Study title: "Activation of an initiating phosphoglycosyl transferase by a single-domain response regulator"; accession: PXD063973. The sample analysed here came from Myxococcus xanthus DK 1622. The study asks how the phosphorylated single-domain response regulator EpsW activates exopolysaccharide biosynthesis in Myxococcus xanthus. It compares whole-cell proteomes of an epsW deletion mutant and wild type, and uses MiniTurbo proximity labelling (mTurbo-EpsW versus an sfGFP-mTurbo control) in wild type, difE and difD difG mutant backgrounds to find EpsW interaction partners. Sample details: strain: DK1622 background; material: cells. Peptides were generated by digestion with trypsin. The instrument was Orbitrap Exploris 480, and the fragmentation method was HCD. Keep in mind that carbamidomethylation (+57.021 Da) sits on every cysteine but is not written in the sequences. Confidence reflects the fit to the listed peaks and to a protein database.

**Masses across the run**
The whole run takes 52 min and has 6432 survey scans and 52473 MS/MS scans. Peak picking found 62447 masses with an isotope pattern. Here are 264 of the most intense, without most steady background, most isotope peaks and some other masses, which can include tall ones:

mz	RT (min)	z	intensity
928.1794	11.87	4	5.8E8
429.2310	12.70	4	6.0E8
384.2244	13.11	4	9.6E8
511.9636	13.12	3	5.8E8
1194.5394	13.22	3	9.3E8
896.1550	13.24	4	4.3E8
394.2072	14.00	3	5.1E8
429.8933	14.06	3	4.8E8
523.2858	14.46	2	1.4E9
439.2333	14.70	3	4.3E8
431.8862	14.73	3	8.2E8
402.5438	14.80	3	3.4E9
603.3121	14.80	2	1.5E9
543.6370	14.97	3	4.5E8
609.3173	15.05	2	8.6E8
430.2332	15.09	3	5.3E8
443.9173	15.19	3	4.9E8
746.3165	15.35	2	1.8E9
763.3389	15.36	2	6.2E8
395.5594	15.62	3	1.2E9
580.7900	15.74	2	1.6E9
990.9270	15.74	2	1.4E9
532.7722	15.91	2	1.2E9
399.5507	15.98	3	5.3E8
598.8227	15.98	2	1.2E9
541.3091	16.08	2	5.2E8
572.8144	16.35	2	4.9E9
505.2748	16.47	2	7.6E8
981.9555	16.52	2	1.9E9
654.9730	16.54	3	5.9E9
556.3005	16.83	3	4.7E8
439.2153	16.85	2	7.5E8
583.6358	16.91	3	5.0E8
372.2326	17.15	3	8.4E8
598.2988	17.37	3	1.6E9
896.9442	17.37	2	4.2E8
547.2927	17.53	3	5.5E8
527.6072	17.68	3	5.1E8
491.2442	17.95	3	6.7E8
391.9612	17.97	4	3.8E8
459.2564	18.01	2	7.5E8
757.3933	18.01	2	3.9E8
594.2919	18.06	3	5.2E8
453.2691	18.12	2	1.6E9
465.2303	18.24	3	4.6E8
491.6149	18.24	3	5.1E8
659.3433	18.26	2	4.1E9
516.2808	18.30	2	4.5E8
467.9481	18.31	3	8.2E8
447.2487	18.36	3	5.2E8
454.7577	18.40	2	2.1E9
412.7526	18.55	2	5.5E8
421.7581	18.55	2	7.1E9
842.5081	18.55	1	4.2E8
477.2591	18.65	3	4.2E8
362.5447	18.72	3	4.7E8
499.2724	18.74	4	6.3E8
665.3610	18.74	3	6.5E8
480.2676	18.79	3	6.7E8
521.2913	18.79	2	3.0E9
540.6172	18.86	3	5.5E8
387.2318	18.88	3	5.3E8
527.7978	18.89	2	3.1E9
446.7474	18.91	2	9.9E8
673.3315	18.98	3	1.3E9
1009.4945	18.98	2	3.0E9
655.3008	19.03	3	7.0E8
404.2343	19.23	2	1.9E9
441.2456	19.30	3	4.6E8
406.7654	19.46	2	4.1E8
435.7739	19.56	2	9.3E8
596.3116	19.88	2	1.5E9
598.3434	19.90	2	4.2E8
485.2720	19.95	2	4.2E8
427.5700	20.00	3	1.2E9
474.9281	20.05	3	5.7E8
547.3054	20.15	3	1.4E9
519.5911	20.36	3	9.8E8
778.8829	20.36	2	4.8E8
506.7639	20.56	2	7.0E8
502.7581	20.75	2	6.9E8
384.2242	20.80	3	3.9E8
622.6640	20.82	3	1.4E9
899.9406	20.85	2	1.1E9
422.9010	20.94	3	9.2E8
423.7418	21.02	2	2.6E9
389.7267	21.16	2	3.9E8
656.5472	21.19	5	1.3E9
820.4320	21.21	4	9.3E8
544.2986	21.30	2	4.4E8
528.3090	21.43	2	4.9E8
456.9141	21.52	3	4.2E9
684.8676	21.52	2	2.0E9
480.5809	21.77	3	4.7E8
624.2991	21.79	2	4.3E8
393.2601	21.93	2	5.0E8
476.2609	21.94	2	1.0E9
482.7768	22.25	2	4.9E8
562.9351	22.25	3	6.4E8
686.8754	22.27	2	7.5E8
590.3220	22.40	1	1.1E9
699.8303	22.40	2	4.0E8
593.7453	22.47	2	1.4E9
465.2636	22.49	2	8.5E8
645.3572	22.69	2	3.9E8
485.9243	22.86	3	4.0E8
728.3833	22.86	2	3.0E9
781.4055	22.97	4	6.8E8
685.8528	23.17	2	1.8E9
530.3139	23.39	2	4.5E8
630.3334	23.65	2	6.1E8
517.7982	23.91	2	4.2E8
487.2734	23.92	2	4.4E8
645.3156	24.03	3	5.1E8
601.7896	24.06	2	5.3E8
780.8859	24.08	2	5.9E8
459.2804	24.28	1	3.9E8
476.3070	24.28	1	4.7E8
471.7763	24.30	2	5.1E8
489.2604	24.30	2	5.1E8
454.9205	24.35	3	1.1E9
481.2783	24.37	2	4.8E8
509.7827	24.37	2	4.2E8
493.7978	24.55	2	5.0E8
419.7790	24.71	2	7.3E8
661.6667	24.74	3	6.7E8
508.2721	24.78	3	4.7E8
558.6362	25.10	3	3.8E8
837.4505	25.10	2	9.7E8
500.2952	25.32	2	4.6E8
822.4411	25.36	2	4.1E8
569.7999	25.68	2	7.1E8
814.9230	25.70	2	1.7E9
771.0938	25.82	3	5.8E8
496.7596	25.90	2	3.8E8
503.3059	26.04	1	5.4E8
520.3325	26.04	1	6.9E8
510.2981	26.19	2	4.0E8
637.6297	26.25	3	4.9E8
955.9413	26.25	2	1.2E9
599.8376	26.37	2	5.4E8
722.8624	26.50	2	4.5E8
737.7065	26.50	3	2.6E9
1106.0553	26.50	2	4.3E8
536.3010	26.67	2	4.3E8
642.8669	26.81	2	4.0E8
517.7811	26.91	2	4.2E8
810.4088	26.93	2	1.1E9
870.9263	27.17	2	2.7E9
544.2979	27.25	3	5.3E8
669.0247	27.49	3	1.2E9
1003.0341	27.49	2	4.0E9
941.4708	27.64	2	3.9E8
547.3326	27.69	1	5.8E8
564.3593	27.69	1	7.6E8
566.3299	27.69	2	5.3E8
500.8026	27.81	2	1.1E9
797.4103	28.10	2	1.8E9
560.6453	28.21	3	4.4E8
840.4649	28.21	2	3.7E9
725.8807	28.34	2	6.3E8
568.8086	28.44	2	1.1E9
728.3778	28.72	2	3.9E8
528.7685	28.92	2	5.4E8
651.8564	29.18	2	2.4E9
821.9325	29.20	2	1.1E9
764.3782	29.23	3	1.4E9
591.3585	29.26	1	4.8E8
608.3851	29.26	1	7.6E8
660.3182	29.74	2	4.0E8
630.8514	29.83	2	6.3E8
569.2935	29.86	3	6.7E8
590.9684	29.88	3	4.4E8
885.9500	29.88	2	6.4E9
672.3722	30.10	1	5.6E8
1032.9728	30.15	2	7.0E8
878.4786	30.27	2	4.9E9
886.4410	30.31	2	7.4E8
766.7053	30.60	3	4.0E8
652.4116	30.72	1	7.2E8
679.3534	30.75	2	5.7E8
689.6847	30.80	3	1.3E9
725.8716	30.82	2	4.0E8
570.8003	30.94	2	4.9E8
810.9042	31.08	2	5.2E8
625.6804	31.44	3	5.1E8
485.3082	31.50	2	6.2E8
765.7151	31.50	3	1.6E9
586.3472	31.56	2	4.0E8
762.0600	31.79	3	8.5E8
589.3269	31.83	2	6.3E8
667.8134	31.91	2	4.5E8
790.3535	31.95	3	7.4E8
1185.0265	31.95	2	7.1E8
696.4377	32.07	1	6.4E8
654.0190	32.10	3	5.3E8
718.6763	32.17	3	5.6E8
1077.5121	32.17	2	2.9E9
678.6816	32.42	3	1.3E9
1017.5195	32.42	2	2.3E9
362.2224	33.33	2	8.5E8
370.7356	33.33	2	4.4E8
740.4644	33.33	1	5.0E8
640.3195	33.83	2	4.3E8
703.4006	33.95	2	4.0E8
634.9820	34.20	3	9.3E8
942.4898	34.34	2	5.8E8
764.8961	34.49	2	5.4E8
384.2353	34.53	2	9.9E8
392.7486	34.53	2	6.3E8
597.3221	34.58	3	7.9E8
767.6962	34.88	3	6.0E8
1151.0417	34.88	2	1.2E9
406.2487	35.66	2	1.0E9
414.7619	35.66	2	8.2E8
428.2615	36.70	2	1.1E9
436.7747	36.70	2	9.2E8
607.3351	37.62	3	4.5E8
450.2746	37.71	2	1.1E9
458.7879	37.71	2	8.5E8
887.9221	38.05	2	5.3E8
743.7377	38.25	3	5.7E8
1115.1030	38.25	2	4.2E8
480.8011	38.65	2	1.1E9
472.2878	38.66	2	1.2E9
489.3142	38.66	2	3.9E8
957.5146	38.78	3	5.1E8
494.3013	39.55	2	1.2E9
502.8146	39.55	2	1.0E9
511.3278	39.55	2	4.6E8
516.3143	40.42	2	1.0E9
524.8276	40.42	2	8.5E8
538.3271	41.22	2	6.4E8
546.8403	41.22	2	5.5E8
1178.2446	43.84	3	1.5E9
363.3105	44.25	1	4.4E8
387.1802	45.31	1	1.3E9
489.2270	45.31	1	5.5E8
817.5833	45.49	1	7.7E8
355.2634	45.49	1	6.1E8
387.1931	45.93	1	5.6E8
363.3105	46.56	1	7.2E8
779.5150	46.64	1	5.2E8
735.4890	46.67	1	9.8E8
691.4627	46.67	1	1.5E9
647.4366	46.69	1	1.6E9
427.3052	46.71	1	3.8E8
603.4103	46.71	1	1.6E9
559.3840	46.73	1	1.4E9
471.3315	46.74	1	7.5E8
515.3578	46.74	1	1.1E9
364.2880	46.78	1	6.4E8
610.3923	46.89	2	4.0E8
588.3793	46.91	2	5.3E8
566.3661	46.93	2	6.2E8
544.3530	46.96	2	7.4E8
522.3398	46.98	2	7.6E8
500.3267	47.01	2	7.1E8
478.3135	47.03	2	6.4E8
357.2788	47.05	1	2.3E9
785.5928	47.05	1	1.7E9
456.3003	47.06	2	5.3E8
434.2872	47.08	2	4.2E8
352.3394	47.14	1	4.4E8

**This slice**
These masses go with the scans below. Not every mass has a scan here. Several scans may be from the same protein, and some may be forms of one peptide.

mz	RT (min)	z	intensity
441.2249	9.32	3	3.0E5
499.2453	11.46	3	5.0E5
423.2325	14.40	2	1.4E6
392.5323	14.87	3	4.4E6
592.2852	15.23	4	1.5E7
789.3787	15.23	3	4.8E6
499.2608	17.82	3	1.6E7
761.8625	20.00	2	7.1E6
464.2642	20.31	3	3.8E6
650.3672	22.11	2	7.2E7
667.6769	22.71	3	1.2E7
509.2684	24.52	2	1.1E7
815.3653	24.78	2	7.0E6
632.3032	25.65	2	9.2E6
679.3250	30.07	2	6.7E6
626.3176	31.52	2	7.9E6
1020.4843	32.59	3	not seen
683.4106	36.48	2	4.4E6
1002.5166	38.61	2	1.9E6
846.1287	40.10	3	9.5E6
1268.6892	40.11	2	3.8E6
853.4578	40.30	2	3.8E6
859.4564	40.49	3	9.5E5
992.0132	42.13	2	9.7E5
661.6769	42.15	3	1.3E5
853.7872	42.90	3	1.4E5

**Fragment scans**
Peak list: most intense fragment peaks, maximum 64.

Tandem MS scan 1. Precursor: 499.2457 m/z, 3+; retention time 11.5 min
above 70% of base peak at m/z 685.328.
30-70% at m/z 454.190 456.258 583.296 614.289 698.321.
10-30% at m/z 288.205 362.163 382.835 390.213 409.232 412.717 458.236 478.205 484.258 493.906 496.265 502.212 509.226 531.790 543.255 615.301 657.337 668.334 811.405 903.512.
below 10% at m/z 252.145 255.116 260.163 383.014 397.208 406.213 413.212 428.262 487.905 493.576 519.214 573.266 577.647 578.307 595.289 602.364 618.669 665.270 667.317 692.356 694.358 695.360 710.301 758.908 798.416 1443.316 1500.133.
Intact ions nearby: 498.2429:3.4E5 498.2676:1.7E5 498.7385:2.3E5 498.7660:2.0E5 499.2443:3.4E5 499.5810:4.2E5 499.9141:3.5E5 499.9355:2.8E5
Ranked matches:
* RGDVDAALDSSPHR: 99%
Annotated peaks: 409.232 [y3 +PHR], 496.265 [y4 +S], 583.296 [y5 +S], 698.321 [y6 +D], 811.405 [y7 +L], 406.213 [y7++], 543.255 [b5], 614.289 [b6 +A], 685.328 [b7 +A], 798.416 [b8 +L], 397.208 [y7-H2O++], 667.317 [b7-H2O], 657.337 [a7], 493.576 [p-NH3+++], 493.906 [p-NH3+++ 13C]

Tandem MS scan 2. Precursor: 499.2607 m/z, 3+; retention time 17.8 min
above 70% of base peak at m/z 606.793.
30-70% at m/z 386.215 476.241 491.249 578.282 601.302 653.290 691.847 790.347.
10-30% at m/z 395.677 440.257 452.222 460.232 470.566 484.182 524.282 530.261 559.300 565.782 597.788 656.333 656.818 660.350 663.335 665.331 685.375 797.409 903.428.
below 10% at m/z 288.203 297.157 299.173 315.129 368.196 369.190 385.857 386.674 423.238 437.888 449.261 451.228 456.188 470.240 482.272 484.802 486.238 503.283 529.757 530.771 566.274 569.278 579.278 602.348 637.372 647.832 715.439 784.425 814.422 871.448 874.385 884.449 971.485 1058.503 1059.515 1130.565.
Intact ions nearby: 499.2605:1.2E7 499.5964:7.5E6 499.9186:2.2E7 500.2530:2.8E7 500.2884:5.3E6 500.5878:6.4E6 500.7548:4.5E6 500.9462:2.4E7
Ranked matches:
* IGIGPSSSHTVGPMR: 99%
Annotated peaks: 460.232 [y4], 559.300 [y5 +V], 660.350 [y6 +T], 797.409 [y7 +H], 884.449 [y8 +S], 971.485 [y9 +S], 486.238 [y9++], 1058.503 [y10 +S], 529.757 [y10++], 578.282 [y11++ +P], 606.793 [y12++ +G], 663.335 [y13++ +I], 691.847 [y14++ +G], 569.278 [y11-H2O++], 597.788 [y12-H2O++]
Likely interfering peptide: APQAAGVIHSDFER/3 at m/z 499.92, with 297.157 [b3], 451.228 [y3], 653.290 [y5], 790.347 [y6], 903.428 [y7], 1059.515 [y9], 1130.565 [y10]

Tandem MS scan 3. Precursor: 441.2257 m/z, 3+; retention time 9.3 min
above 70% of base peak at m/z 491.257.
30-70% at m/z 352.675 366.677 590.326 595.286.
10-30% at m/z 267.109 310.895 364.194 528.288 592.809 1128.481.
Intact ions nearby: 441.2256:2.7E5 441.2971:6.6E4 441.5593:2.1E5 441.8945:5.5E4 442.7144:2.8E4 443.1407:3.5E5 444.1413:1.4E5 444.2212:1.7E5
Ranked matches:
* HESALGHVTGSAR: 90%
Annotated peaks: 491.257 [y5], 590.326 [y6 +V], 364.194 [y7++ +H], 528.288 [y11++], 592.809 [y12++ +E], 267.109 [b2 +HE], 595.286 [b6], 366.677 [b7++ +H]

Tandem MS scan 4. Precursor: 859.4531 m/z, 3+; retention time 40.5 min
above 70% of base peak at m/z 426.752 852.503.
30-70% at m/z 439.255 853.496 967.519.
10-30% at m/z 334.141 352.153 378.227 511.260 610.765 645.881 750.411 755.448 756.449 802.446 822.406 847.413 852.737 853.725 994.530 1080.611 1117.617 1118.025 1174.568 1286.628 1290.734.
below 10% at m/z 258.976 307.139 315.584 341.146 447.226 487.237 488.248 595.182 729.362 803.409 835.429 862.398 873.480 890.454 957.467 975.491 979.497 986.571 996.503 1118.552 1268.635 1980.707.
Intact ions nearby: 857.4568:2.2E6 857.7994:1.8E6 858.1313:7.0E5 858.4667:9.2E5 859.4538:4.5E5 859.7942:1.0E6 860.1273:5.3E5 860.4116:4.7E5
Ranked matches:
* SYTLPQDGLPDVPLLDPPVVEVGR: 90%
Annotated peaks: 755.448 [y7], 378.227 [y7++], 852.503 [y8 +P], 426.752 [y8++], 967.519 [y9 +D], 1080.611 [y10 +L], 1290.734 [y12 +PL], 645.881 [y12++], 352.153 [b3 +SYT], 862.398 [b8], 975.491 [b9 +L], 1286.628 [b12 +PDV], 334.141 [b3-H2O], 447.226 [b4-H2O], 957.467 [b9-H2O], 1268.635 [b12-H2O], 341.146 [internal PQD], 439.255 [internal PLLD]

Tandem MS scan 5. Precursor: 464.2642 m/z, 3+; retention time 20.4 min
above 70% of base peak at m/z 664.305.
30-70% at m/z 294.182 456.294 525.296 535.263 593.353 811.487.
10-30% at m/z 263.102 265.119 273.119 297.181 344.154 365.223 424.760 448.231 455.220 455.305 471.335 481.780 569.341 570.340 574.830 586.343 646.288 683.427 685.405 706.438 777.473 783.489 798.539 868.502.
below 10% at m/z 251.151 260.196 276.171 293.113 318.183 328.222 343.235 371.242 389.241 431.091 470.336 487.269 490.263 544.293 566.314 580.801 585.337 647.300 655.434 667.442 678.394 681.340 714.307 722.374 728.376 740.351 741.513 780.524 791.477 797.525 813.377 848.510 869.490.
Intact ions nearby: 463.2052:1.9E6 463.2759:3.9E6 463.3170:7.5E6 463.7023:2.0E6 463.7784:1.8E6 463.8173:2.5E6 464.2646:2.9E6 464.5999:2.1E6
Ranked matches:
* ELVSNAALHPALR: 99%
Annotated peaks: 456.294 [y4], 593.353 [y5 +H], 297.181 [y5++], 706.438 [y6 +L], 777.473 [y7 +A], 389.241 [y7++], 848.510 [y8 +A], 424.760 [y8++], 481.780 [y9++ +N], 525.296 [y10++ +S], 574.830 [y11++ +V], 566.314 [y11-NH3++], 273.119 [internal SNA], 344.154 [internal SNAA]

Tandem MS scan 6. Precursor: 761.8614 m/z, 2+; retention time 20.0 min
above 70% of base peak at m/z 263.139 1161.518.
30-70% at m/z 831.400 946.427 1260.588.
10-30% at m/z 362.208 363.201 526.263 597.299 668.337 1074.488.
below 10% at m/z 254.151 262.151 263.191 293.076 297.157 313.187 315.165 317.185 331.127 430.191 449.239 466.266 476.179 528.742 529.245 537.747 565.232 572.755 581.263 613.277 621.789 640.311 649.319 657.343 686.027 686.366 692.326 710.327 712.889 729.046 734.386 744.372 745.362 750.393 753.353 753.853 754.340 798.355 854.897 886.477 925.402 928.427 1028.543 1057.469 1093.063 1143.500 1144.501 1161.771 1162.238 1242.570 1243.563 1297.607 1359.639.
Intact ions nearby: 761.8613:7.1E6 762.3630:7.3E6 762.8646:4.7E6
Ranked matches:
* YVVSQDYAAYTSR: 99%
Annotated peaks: 262.151 [y2 +SR], 363.201 [y3 +T], 526.263 [y4 +Y], 597.299 [y5 +A], 668.337 [y6 +A], 831.400 [y7 +Y], 946.427 [y8 +D], 1074.488 [y9 +Q], 537.747 [y9++], 1161.518 [y10 +S], 581.263 [y10++], 1260.588 [y11 +V], 263.139 [b2 +YV], 362.208 [b3 +V], 449.239 [b4 +S], 692.326 [b6 +QD], 1057.469 [y9-NH3], 528.742 [y9-H2O++], 1144.501 [y10-NH3], 572.755 [y10-NH3++], 1242.570 [y11-H2O], 621.789 [y11-H2O++], 1143.500 [b10-NH3], 1243.563 [b11-H2O], 753.353 [p-NH3++], 297.157 [internal VSQ-H2O], 315.165 [internal VSQ], 331.127 [internal SQD], 430.191 [internal VSQD], 529.245 [y9-H2O++ 13C]

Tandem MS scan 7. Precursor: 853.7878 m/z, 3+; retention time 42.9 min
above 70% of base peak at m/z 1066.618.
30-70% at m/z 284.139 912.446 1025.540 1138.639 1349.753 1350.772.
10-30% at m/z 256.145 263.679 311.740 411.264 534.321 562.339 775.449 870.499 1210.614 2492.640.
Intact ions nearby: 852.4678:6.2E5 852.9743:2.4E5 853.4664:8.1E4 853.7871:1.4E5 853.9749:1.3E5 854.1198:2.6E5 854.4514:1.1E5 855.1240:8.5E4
Ranked matches:
* SVVWNDPDLAIPWPVSEPLLSPK: 60%
Annotated peaks: 870.499 [y8], 1066.618 [y10 +PV], 1349.753 [y12 +PW], 1210.614 [b11], 411.264 [internal PLLS]

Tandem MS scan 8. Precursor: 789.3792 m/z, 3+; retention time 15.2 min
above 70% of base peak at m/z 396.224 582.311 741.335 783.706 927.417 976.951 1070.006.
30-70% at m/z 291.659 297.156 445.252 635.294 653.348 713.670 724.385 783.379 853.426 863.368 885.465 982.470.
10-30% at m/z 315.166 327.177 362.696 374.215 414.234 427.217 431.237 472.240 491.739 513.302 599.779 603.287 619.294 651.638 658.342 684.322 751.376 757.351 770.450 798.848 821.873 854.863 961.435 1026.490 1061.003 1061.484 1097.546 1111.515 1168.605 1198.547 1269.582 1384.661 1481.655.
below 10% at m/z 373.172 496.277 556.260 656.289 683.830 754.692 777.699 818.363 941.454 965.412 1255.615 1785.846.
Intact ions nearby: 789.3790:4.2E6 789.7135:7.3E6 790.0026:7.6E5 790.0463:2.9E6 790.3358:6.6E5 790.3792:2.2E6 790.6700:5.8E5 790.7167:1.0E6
Ranked matches:
* NLSVVKEDPDASEEEAAHAQAR: 99%
Annotated peaks: 374.215 [y3 +QAR], 445.252 [y4 +A], 582.311 [y5 +H], 291.659 [y5++], 653.348 [y6 +A], 327.177 [y6++], 724.385 [y7 +A], 362.696 [y7++], 853.426 [y8 +E], 427.217 [y8++], 982.470 [y9 +E], 491.739 [y9++], 1111.515 [y10 +E], 556.260 [y10++], 1198.547 [y11 +S], 599.779 [y11++], 1269.582 [y12 +A], 635.294 [y12++], 1481.655 [y14 +PD], 741.335 [y14++], 798.848 [y15++ +D], 863.368 [y16++ +E], 927.417 [y17++ +K], 976.951 [y18++ +V], 1026.490 [y19++ +V], 1070.006 [y20++ +S], 713.670 [y20+++], 315.166 [b3 +NLS], 414.234 [b4 +V], 513.302 [b5 +V], 885.465 [b8 +KED], 1097.546 [b10 +PD], 1255.615 [b12 +AS], 1384.661 [b13 +E], 757.351 [b14++ +E], 821.873 [b15++ +E], 961.435 [b18++ +AAH], 854.863 [y16-NH3++], 1061.484 [y20-NH3++], 297.156 [b3-H2O], 396.224 [b4-H2O], 496.277 [b5-NH3], 683.830 [b13-H2O++], 684.322 [b13-NH3++], 783.379 [p-H2O+++], 783.706 [p-NH3+++], 373.172 [internal KED], 472.240 [internal VKED]

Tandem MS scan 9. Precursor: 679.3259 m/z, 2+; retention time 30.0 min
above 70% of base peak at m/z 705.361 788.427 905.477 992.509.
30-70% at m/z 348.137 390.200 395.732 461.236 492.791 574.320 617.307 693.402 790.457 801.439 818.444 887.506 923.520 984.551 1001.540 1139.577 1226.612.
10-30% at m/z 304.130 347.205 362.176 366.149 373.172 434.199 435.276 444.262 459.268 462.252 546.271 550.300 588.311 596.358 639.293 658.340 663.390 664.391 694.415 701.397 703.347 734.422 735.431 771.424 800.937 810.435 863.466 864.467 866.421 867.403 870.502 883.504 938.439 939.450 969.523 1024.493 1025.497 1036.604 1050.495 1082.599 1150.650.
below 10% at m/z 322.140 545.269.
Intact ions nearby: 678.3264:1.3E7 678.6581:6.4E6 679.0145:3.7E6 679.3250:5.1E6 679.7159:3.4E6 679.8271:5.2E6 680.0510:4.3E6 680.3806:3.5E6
Ranked matches:
* MSFSSLMLANEK: 99%
Annotated peaks: 390.200 [y3 +NEK], 461.236 [y4 +A], 574.320 [y5 +L], 705.361 [y6 +M], 818.444 [y7 +L], 905.477 [y8 +S], 992.509 [y9 +S], 1139.577 [y10 +F], 1226.612 [y11 +S], 366.149 [b3 +MSF], 373.172 [y3-NH3], 348.137 [b3-H2O], 304.130 [internal SFS-H2O], 322.140 [internal SFS]
Likely interfering peptide: LKGGEPVELINVSLEGVQR/3 at m/z 679.72, with 459.268 [y4], 588.311 [y5], 701.397 [y6], 788.427 [y7], 810.435 [b8], 923.520 [b9], 1001.540 [y9], 1036.604 [b10], 1150.650 [b11]

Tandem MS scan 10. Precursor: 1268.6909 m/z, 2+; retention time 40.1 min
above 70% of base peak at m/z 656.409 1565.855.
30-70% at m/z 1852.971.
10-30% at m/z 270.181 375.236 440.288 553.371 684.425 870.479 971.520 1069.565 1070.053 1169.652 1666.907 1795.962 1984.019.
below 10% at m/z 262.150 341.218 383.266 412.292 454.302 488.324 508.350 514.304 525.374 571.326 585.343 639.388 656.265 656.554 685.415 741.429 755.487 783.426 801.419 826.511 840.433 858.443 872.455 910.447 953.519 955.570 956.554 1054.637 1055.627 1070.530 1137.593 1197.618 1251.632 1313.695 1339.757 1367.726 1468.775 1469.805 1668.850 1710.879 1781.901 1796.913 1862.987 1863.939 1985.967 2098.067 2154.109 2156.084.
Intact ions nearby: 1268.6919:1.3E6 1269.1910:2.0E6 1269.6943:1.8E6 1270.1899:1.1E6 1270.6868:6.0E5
Ranked matches:
* AVVLGLMGETPEAVDVEAVPAIISR: 99%
Annotated peaks: 262.150 [y2 +SR], 375.236 [y3 +I], 488.324 [y4 +I], 656.409 [y6 +PA], 755.487 [y7 +V], 826.511 [y8 +A], 955.570 [y9 +E], 1054.637 [y10 +V], 1169.652 [y11 +D], 1339.757 [y13 +AV], 1565.855 [y15 +PE], 783.426 [y15++], 1666.907 [y16 +T], 1795.962 [y17 +E], 1852.971 [y18 +G], 1984.019 [y19 +M], 2154.109 [y21 +GL], 270.181 [b3 +AVV], 383.266 [b4 +L], 440.288 [b5 +G], 553.371 [b6 +L], 741.429 [b8 +MG], 870.479 [b9 +E], 971.520 [b10 +T], 1197.618 [b12 +PE], 1367.726 [b14 +AV], 1710.879 [b17 +DVE], 1781.901 [b18 +A], 639.388 [y6-NH3], 953.519 [b10-H2O], 1862.987 [b19-H2O], 412.292 [a5], 525.374 [a6]

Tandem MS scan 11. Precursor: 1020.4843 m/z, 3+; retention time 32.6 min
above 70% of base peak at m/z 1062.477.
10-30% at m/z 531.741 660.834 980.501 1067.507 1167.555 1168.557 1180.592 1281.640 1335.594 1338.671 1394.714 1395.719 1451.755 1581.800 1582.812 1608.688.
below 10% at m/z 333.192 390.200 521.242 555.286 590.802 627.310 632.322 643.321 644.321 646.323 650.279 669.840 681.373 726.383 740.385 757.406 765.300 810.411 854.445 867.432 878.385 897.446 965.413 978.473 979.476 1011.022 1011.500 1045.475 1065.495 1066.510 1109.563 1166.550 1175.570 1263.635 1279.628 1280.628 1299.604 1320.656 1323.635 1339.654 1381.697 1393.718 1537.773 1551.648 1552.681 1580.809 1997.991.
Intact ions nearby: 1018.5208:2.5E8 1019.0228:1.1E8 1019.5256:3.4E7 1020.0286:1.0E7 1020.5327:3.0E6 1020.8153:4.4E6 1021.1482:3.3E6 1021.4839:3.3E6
Ranked matches:
* AHPVYLEGLEATGIGSECIPSLDEMNEK: 99%
Annotated peaks: 390.200 [y3 +NEK], 521.242 [y4 +M], 650.279 [y5 +E], 765.300 [y6 +D], 878.385 [y7 +L], 965.413 [y8 +S], 1062.477 [y9 +P], 531.741 [y9++], 1175.570 [y10 +I], 1335.594 [y11 +C], 1551.648 [y13 +SE], 1608.688 [y14 +G], 681.373 [b6], 810.411 [b7 +E], 867.432 [b8 +G], 980.501 [b9 +L], 1109.563 [b10 +E], 555.286 [b10++], 1180.592 [b11 +A], 590.802 [b11++], 1281.640 [b12 +T], 1338.671 [b13 +G], 669.840 [b13++], 1451.755 [b14 +I], 726.383 [b14++], 1997.991 [b19], 1263.635 [b12-H2O], 632.322 [b12-H2O++], 1320.656 [b13-H2O], 660.834 [b13-H2O++]

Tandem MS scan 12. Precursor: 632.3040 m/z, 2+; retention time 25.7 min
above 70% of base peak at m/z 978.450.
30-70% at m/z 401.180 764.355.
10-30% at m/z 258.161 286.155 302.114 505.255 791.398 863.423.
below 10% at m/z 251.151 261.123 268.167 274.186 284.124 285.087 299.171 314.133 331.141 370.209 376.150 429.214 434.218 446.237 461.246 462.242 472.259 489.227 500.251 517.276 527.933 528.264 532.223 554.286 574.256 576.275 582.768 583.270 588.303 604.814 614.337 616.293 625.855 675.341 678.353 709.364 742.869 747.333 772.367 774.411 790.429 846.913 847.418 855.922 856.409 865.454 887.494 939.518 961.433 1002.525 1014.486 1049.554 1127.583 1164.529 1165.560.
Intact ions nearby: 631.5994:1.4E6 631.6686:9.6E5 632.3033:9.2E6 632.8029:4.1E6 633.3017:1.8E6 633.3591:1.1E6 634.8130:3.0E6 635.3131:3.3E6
Ranked matches:
* VWDVMQACVR: 99%
Annotated peaks: 274.186 [y2 +VR], 434.218 [y3 +C], 505.255 [y4 +A], 764.355 [y6 +MQ], 863.423 [y7 +V], 978.450 [y8 +D], 1164.529 [y9 +W], 582.768 [y9++], 286.155 [b2 +VW], 401.180 [b3 +D], 500.251 [b4 +V], 616.293 [y5-NH3], 747.333 [y6-NH3], 574.256 [y9-NH3++], 258.161 [a2], 472.259 [a4], 302.114 [internal WD], 331.141 [internal MQA], 532.223 [internal WDVM], 583.270 [y9++ 13C]

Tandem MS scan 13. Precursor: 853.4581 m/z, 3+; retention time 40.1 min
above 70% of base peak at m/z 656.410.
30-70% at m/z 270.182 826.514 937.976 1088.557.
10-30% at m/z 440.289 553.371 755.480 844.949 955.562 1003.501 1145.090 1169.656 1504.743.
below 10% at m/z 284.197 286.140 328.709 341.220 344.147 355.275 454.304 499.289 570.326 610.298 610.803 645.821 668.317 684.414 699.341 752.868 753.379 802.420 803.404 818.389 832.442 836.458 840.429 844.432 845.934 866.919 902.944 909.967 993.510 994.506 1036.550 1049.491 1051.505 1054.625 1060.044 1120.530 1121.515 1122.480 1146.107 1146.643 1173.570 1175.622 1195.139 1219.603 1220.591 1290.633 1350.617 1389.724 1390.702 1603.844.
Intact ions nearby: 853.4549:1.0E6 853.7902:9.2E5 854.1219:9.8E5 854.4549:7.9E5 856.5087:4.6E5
Relative to scan 10, the neutral mass is about 21.99 Da heavier. Recurring here: that scan's b5, b6, y6, y7, y8, y9, y10 and y11. Shifted by that mass: scan 10's b10 to 993.510, b12 to 1219.603, b14 to 1389.724.
Ranked matches:
* AVVLGLMGETPEAVDVEAVPAIISR, carrying a sodium ion in place of a proton (+21.982 Da) at an undetermined site: 90%
Annotated peaks: 656.410 [y6], 328.709 [y6++], 755.480 [y7 +V], 826.514 [y8 +A], 955.562 [y9 +E], 1054.625 [y10 +V], 1169.656 [y11 +D], 937.976 [y18++], 1003.501 [y19++ +M], 1060.044 [y20++ +L], 1088.557 [y21++ +G], 1145.090 [y22++ +L], 270.182 [b3 +AVV], 440.289 [b5 +LG], 553.371 [b6 +L], 684.414 [b7 +M], 993.510 [b10 +GE(na)T], 1219.603 [b12 +PE], 1290.633 [b13 +A], 1389.724 [b14 +V], 1504.743 [b15 +D], 994.506 [y19-H2O++], 284.197 [internal LGL], 286.140 [internal AVD], 344.147 [internal DVE]

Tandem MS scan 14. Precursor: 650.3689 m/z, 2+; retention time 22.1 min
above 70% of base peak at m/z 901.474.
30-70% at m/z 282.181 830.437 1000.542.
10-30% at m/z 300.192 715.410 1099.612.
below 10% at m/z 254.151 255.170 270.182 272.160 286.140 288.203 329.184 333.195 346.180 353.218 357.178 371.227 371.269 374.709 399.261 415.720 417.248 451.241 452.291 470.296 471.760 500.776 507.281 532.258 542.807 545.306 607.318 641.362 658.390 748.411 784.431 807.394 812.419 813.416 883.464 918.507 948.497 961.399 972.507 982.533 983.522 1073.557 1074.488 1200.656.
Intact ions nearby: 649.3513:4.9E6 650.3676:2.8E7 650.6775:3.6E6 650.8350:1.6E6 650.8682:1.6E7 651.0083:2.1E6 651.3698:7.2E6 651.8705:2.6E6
Ranked matches:
* LSVVAEQLANQK: 45%
* LVSVAEQLANQK: 5%
Annotated peaks (top candidate): 830.437 [y7], 415.720 [y7++], 901.474 [y8 +A], 451.241 [y8++], 1000.542 [y9 +V], 500.776 [y9++], 1099.612 [y10 +V], 300.192 [b3 +LSV], 399.261 [b4 +V], 470.296 [b5 +A], 812.419 [y7-H2O], 813.416 [y7-NH3], 883.464 [y8-H2O], 982.533 [y9-H2O], 983.522 [y9-NH3], 282.181 [b3-H2O], 452.291 [b5-H2O], 371.269 [a4], 641.362 [p-H2O++], 270.182 [internal VVA]
Likely interfering peptide: VTVVANGIQEIR/2 at m/z 649.88, with 288.203 [y2], 417.248 [y3], 545.306 [y4], 658.390 [y5], 715.410 [y6]

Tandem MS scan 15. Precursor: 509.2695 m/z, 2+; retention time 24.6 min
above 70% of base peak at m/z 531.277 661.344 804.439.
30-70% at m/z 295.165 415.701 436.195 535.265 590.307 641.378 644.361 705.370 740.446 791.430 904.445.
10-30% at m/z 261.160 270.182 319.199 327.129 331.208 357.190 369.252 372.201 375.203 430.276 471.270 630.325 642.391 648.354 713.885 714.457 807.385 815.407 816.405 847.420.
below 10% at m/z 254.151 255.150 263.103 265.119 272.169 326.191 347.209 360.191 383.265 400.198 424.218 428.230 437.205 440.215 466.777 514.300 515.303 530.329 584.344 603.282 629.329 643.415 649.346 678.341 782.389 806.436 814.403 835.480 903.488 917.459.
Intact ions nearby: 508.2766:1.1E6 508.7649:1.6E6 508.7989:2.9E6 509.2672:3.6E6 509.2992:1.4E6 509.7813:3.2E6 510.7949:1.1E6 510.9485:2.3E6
Ranked matches:
* LGWACVGVR: 99%
Annotated peaks: 331.208 [y3 +GVR], 430.276 [y4 +V], 590.307 [y5 +C], 661.344 [y6 +A], 847.420 [y7 +W], 424.218 [y7++], 904.445 [y8 +G], 357.190 [b3 +LGW], 428.230 [b4 +A], 415.701 [y7-NH3++]
Likely interfering peptide: LVVGLVGM(ox)GR/2 at m/z 508.80, with 369.252 [b4], 436.195 [y4], 535.265 [y5], 648.354 [y6], 705.370 [y7], 804.439 [y8]

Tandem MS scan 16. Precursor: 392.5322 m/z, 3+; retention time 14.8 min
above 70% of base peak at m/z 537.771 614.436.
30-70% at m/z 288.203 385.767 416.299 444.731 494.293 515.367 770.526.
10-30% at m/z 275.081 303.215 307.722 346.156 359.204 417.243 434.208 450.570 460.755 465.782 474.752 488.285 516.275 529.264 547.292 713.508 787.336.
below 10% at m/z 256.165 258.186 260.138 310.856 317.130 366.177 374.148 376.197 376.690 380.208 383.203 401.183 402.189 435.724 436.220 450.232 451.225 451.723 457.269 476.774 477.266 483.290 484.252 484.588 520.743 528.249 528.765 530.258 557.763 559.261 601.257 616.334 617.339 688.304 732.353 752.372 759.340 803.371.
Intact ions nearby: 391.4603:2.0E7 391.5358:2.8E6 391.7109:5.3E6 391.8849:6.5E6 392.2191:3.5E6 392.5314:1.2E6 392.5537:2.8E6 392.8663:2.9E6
Ranked matches:
* TWRDEAEIR: 99%
Annotated peaks: 288.203 [y2 +IR], 417.243 [y3 +E], 488.285 [y4 +A], 732.353 [y6 +DE], 444.731 [y7++ +R], 537.771 [y8++ +W], 559.261 [b4], 688.304 [b5 +E], 759.340 [b6 +A], 435.724 [y7-H2O++], 436.220 [y7-NH3++], 528.765 [y8-H2O++], 260.138 [a2], 529.264 [y8-H2O++ 13C]
Likely interfering peptide: GEGCGVVVLKR/3 at m/z 391.88, with 303.215 [y2], 416.299 [y3], 515.367 [y4], 614.436 [y5], 713.508 [y6], 770.526 [y7]

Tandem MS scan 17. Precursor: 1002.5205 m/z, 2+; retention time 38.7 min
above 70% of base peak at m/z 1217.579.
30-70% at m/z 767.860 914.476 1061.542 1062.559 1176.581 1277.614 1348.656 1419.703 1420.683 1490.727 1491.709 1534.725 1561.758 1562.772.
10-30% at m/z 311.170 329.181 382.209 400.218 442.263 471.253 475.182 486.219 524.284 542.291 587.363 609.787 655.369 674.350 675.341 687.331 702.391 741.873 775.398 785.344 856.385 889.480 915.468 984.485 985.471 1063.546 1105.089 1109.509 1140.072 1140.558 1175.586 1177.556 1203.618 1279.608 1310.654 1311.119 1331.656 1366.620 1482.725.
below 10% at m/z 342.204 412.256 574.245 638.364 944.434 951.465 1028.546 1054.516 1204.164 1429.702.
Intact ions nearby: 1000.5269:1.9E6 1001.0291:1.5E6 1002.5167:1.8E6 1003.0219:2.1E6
Ranked matches:
* LSQIAAAATDFPDDWLLR isolated at M+1: 99%
Annotated peaks: 587.363 [y4], 702.391 [y5 +D], 914.476 [y7 +PD], 1061.542 [y8 +F], 1176.581 [y9 +D], 1277.614 [y10 +T], 1348.656 [y11 +A], 1419.703 [y12 +A], 1490.727 [y13 +A], 1561.758 [y14 +A], 329.181 [b3 +LSQ], 442.263 [b4 +I], 655.369 [b7 +AAA], 311.170 [b3-H2O], 400.218 [internal SQIA], 475.182 [internal DFPD], 1562.772 [y14 13C]

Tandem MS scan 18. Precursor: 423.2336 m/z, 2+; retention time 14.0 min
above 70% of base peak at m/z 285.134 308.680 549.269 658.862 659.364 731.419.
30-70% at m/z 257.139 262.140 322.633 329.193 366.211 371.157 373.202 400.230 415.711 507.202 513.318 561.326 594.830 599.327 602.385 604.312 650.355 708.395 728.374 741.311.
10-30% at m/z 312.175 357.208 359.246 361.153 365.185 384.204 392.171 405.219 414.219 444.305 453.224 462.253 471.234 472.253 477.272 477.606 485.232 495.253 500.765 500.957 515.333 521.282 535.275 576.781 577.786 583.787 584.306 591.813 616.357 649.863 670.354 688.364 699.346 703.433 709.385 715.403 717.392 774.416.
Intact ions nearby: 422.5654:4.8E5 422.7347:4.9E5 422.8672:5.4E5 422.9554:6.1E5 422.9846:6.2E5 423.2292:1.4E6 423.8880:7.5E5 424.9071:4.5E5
Ranked matches:
* HFVSLDK: 90%
Annotated peaks: 262.140 [y2 +DK], 462.253 [y4 +SL], 561.326 [y5 +V], 708.395 [y6 +F], 285.134 [b2 +HF], 384.204 [b3 +V], 471.234 [b4 +S], 699.346 [b6 +LD], 357.208 [y3-H2O], 453.224 [b4-H2O], 257.139 [a2], 414.219 [p-H2O++]

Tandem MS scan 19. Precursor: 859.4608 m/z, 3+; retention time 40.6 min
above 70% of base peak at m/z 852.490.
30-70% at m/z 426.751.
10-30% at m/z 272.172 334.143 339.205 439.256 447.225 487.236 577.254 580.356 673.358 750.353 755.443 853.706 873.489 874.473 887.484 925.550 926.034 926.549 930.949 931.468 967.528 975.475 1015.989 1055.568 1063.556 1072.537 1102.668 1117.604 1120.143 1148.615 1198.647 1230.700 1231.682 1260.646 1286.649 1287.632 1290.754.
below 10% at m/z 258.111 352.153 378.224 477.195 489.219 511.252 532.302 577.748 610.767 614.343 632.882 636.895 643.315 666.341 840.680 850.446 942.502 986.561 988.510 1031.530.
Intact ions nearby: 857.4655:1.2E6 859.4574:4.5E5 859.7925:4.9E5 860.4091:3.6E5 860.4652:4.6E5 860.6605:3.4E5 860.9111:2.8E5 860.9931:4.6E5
The same precursor as scan 4 and at about the same time. The peaks in common include that scan's b9, b12, y7, y7++, y8, y8++, y9 and y12.
Ranked matches:
* SYTLPQDGLPDVPLLDPPVVEVGR: 90%
Annotated peaks: 755.443 [y7], 378.224 [y7++], 852.490 [y8 +P], 426.751 [y8++], 967.528 [y9 +D], 1290.754 [y12 +PLL], 352.153 [b3 +SYT], 975.475 [b9], 1072.537 [b10 +P], 1286.649 [b12 +DV], 532.302 [y10-NH3++], 334.143 [b3-H2O], 447.225 [b4-H2O], 339.205 [internal LPQ], 439.256 [internal PLLD], 511.252 [internal PQDGL]

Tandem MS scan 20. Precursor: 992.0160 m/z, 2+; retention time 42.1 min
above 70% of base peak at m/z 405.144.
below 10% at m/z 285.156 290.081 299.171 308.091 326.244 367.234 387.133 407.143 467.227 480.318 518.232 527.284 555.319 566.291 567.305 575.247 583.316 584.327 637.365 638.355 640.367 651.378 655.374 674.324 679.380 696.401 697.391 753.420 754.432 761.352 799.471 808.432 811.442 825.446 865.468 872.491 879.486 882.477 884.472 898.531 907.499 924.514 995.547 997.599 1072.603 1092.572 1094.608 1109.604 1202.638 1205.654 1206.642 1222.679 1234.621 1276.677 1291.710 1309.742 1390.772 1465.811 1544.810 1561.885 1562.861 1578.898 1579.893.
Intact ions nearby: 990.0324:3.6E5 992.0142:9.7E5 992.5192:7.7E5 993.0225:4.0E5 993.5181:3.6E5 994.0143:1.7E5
Ranked matches:
* GGLAANVLEVANLSVGLPEC: 99%
Annotated peaks: 308.091 [y2 +EC], 405.144 [y3 +P], 518.232 [y4 +L], 575.247 [y5 +G], 674.324 [y6 +V], 761.352 [y7 +S], 299.171 [b4], 583.316 [b7 +ANV], 696.401 [b8 +L], 825.446 [b9 +E], 924.514 [b10 +V], 995.547 [b11 +A], 1109.604 [b12 +N], 1222.679 [b13 +L], 1465.811 [b16 +SVG], 1578.898 [b17 +L], 290.081 [y2-H2O], 387.133 [y3-H2O], 467.227 [b6-NH3], 566.291 [b7-NH3], 679.380 [b8-NH3], 808.432 [b9-NH3], 907.499 [b10-NH3], 1092.572 [b12-NH3], 1205.654 [b13-NH3], 1291.710 [b14-H2O], 1390.772 [b15-H2O], 1561.885 [b17-NH3], 285.156 [internal ANV], 367.234 [internal VGLP], 1579.893 [b17 13C]

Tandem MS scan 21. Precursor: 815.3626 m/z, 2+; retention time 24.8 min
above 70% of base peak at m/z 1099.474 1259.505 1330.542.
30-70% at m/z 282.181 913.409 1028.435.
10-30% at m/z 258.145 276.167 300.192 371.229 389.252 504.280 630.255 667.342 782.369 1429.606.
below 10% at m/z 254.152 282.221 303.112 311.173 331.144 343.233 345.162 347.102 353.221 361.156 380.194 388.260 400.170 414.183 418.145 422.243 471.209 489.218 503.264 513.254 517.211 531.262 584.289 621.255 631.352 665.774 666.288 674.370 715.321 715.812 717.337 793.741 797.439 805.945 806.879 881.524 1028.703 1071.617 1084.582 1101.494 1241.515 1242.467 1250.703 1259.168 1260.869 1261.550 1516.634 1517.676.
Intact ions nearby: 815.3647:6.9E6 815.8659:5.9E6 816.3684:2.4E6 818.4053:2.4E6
Ranked matches:
* LSVACADMDYDITR: 99%
Annotated peaks: 276.167 [y2 +TR], 389.252 [y3 +I], 504.280 [y4 +D], 667.342 [y5 +Y], 782.369 [y6 +D], 913.409 [y7 +M], 1028.435 [y8 +D], 1099.474 [y9 +A], 1259.505 [y10 +C], 630.255 [y10++], 1330.542 [y11 +A], 665.774 [y11++], 1429.606 [y12 +V], 1516.634 [y13 +S], 300.192 [b3 +LSV], 371.229 [b4 +A], 531.262 [b5 +C], 1242.467 [y10-NH3], 621.255 [y10-H2O++], 282.181 [b3-H2O], 353.221 [b4-H2O], 513.254 [b5-H2O], 584.289 [b6-H2O], 343.233 [a4], 503.264 [a5], 258.145 [internal SVA], 303.112 [internal ACA], 331.144 [internal VAC], 347.102 [internal CAD]

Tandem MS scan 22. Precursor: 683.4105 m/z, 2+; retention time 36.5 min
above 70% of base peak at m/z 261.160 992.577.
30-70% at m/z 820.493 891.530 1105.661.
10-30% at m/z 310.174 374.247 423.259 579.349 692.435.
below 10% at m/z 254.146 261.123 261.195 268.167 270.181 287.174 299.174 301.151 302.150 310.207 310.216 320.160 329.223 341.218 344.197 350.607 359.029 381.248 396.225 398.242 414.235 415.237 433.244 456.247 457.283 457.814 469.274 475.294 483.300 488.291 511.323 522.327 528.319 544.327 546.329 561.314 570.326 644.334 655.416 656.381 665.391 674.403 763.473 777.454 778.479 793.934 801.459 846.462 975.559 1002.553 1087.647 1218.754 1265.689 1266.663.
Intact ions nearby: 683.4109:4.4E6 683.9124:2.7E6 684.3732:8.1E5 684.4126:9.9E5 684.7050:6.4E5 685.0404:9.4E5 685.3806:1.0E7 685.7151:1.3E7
Ranked matches:
* FLLTAGAIGVLYK: 99%
Annotated peaks: 310.174 [y2 +YK], 423.259 [y3 +L], 522.327 [y4 +V], 579.349 [y5 +G], 692.435 [y6 +I], 763.473 [y7 +A], 820.493 [y8 +G], 891.530 [y9 +A], 992.577 [y10 +T], 1105.661 [y11 +L], 1218.754 [y12 +L], 261.160 [b2 +FL], 374.247 [b3 +L], 475.294 [b4 +T], 546.329 [b5 +A], 975.559 [y10-NH3], 1087.647 [y11-H2O], 544.327 [y11-H2O++], 457.283 [b4-H2O], 528.319 [b5-H2O], 656.381 [b7-H2O], 674.403 [p-H2O++], 270.181 [internal IGV], 301.151 [internal TAGA], 341.218 [internal AIGV], 433.244 [internal GVLY]

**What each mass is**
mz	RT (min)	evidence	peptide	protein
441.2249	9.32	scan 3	HESALGHVTGSAR	xanthine dehydrogenase (Q1D7M7)
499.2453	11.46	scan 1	RGDVDAALDSSPHR	xanthine dehydrogenase (Q1D7M7)
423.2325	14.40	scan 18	HFVSLDK	sdaA
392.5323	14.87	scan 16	TWRDEAEIR	sdaA
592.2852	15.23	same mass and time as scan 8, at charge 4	NLSVVKEDPDASEEEAAHAQAR	Aromatic amino acid hydroxylase, biopterin-dependent (Q1D242)
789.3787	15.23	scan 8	NLSVVKEDPDASEEEAAHAQAR	Aromatic amino acid hydroxylase, biopterin-dependent (Q1D242)
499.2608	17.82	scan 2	IGIGPSSSHTVGPMR	sdaA
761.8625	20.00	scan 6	YVVSQDYAAYTSR	Aromatic amino acid hydroxylase, biopterin-dependent (Q1D242)
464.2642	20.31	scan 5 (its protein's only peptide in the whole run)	ELVSNAALHPALR	Leucine rich repeat variant (Q1D074) (rests on one peptide)
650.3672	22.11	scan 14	LSVVAEQLANQK (only a guess)	-
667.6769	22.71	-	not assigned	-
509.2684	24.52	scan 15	LGWACVGVR	Aromatic amino acid hydroxylase, biopterin-dependent (Q1D242)
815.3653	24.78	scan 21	LSVACADMDYDITR	Aromatic amino acid hydroxylase, biopterin-dependent (Q1D242)
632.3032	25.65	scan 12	VWDVMQACVR	sdaA
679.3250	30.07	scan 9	MSFSSLMLANEK	sdaA
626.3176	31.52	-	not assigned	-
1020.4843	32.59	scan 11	AHPVYLEGLEATGIGSECIPSLDEMNEK	Aromatic amino acid hydroxylase, biopterin-dependent (Q1D242)
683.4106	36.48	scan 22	FLLTAGAIGVLYK	sdaA
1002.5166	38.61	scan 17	LSQIAAAATDFPDDWLLR isolated at M+1	Aromatic amino acid hydroxylase, biopterin-dependent (Q1D242)
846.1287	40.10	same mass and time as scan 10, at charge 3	AVVLGLMGETPEAVDVEAVPAIISR	sdaA
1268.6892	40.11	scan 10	AVVLGLMGETPEAVDVEAVPAIISR	sdaA
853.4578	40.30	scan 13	AVVLGLMGETPEAVDVEAVPAIISR with a sodium ion in place of a proton (+21.982 Da) (unlocalised)	sdaA
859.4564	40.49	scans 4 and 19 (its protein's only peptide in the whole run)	SYTLPQDGLPDVPLLDPPVVEVGR	Putative glutamine amidotransferase domain-containing protein (Q1D023) (rests on one peptide)
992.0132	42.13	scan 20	GGLAANVLEVANLSVGLPEC	sdaA
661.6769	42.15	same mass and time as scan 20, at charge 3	GGLAANVLEVANLSVGLPEC	sdaA
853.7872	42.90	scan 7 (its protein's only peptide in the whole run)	SVVWNDPDLAIPWPVSEPLLSPK (uncertain)	rfbC, if the peptide is right (rests on one peptide)

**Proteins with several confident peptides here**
- Scans 1 and 3: 2 peptides of xanthine dehydrogenase (MXAN_3143, Q1D7M7). These scans cover residues 502-514 and 640-653 of its 1273 residues.
- Scans 2, 9, 10, 12, 13, 16, 18, 20 and 22: 8 peptides of L-serine dehydratase (sdaA, Q1CZ56). These scans cover residues 11-25, 66-90, 192-212, 218-227, 322-334, 424-430 and 452-471 of its 471 residues.
- Scans 6, 8, 11, 15, 17 and 21: 6 peptides of Aromatic amino acid hydroxylase, biopterin-dependent (MXAN_5127, Q1D242). These scans cover residues 20-32, 52-79, 83-91, 173-194, 257-270 and 498-515 of its 525 residues.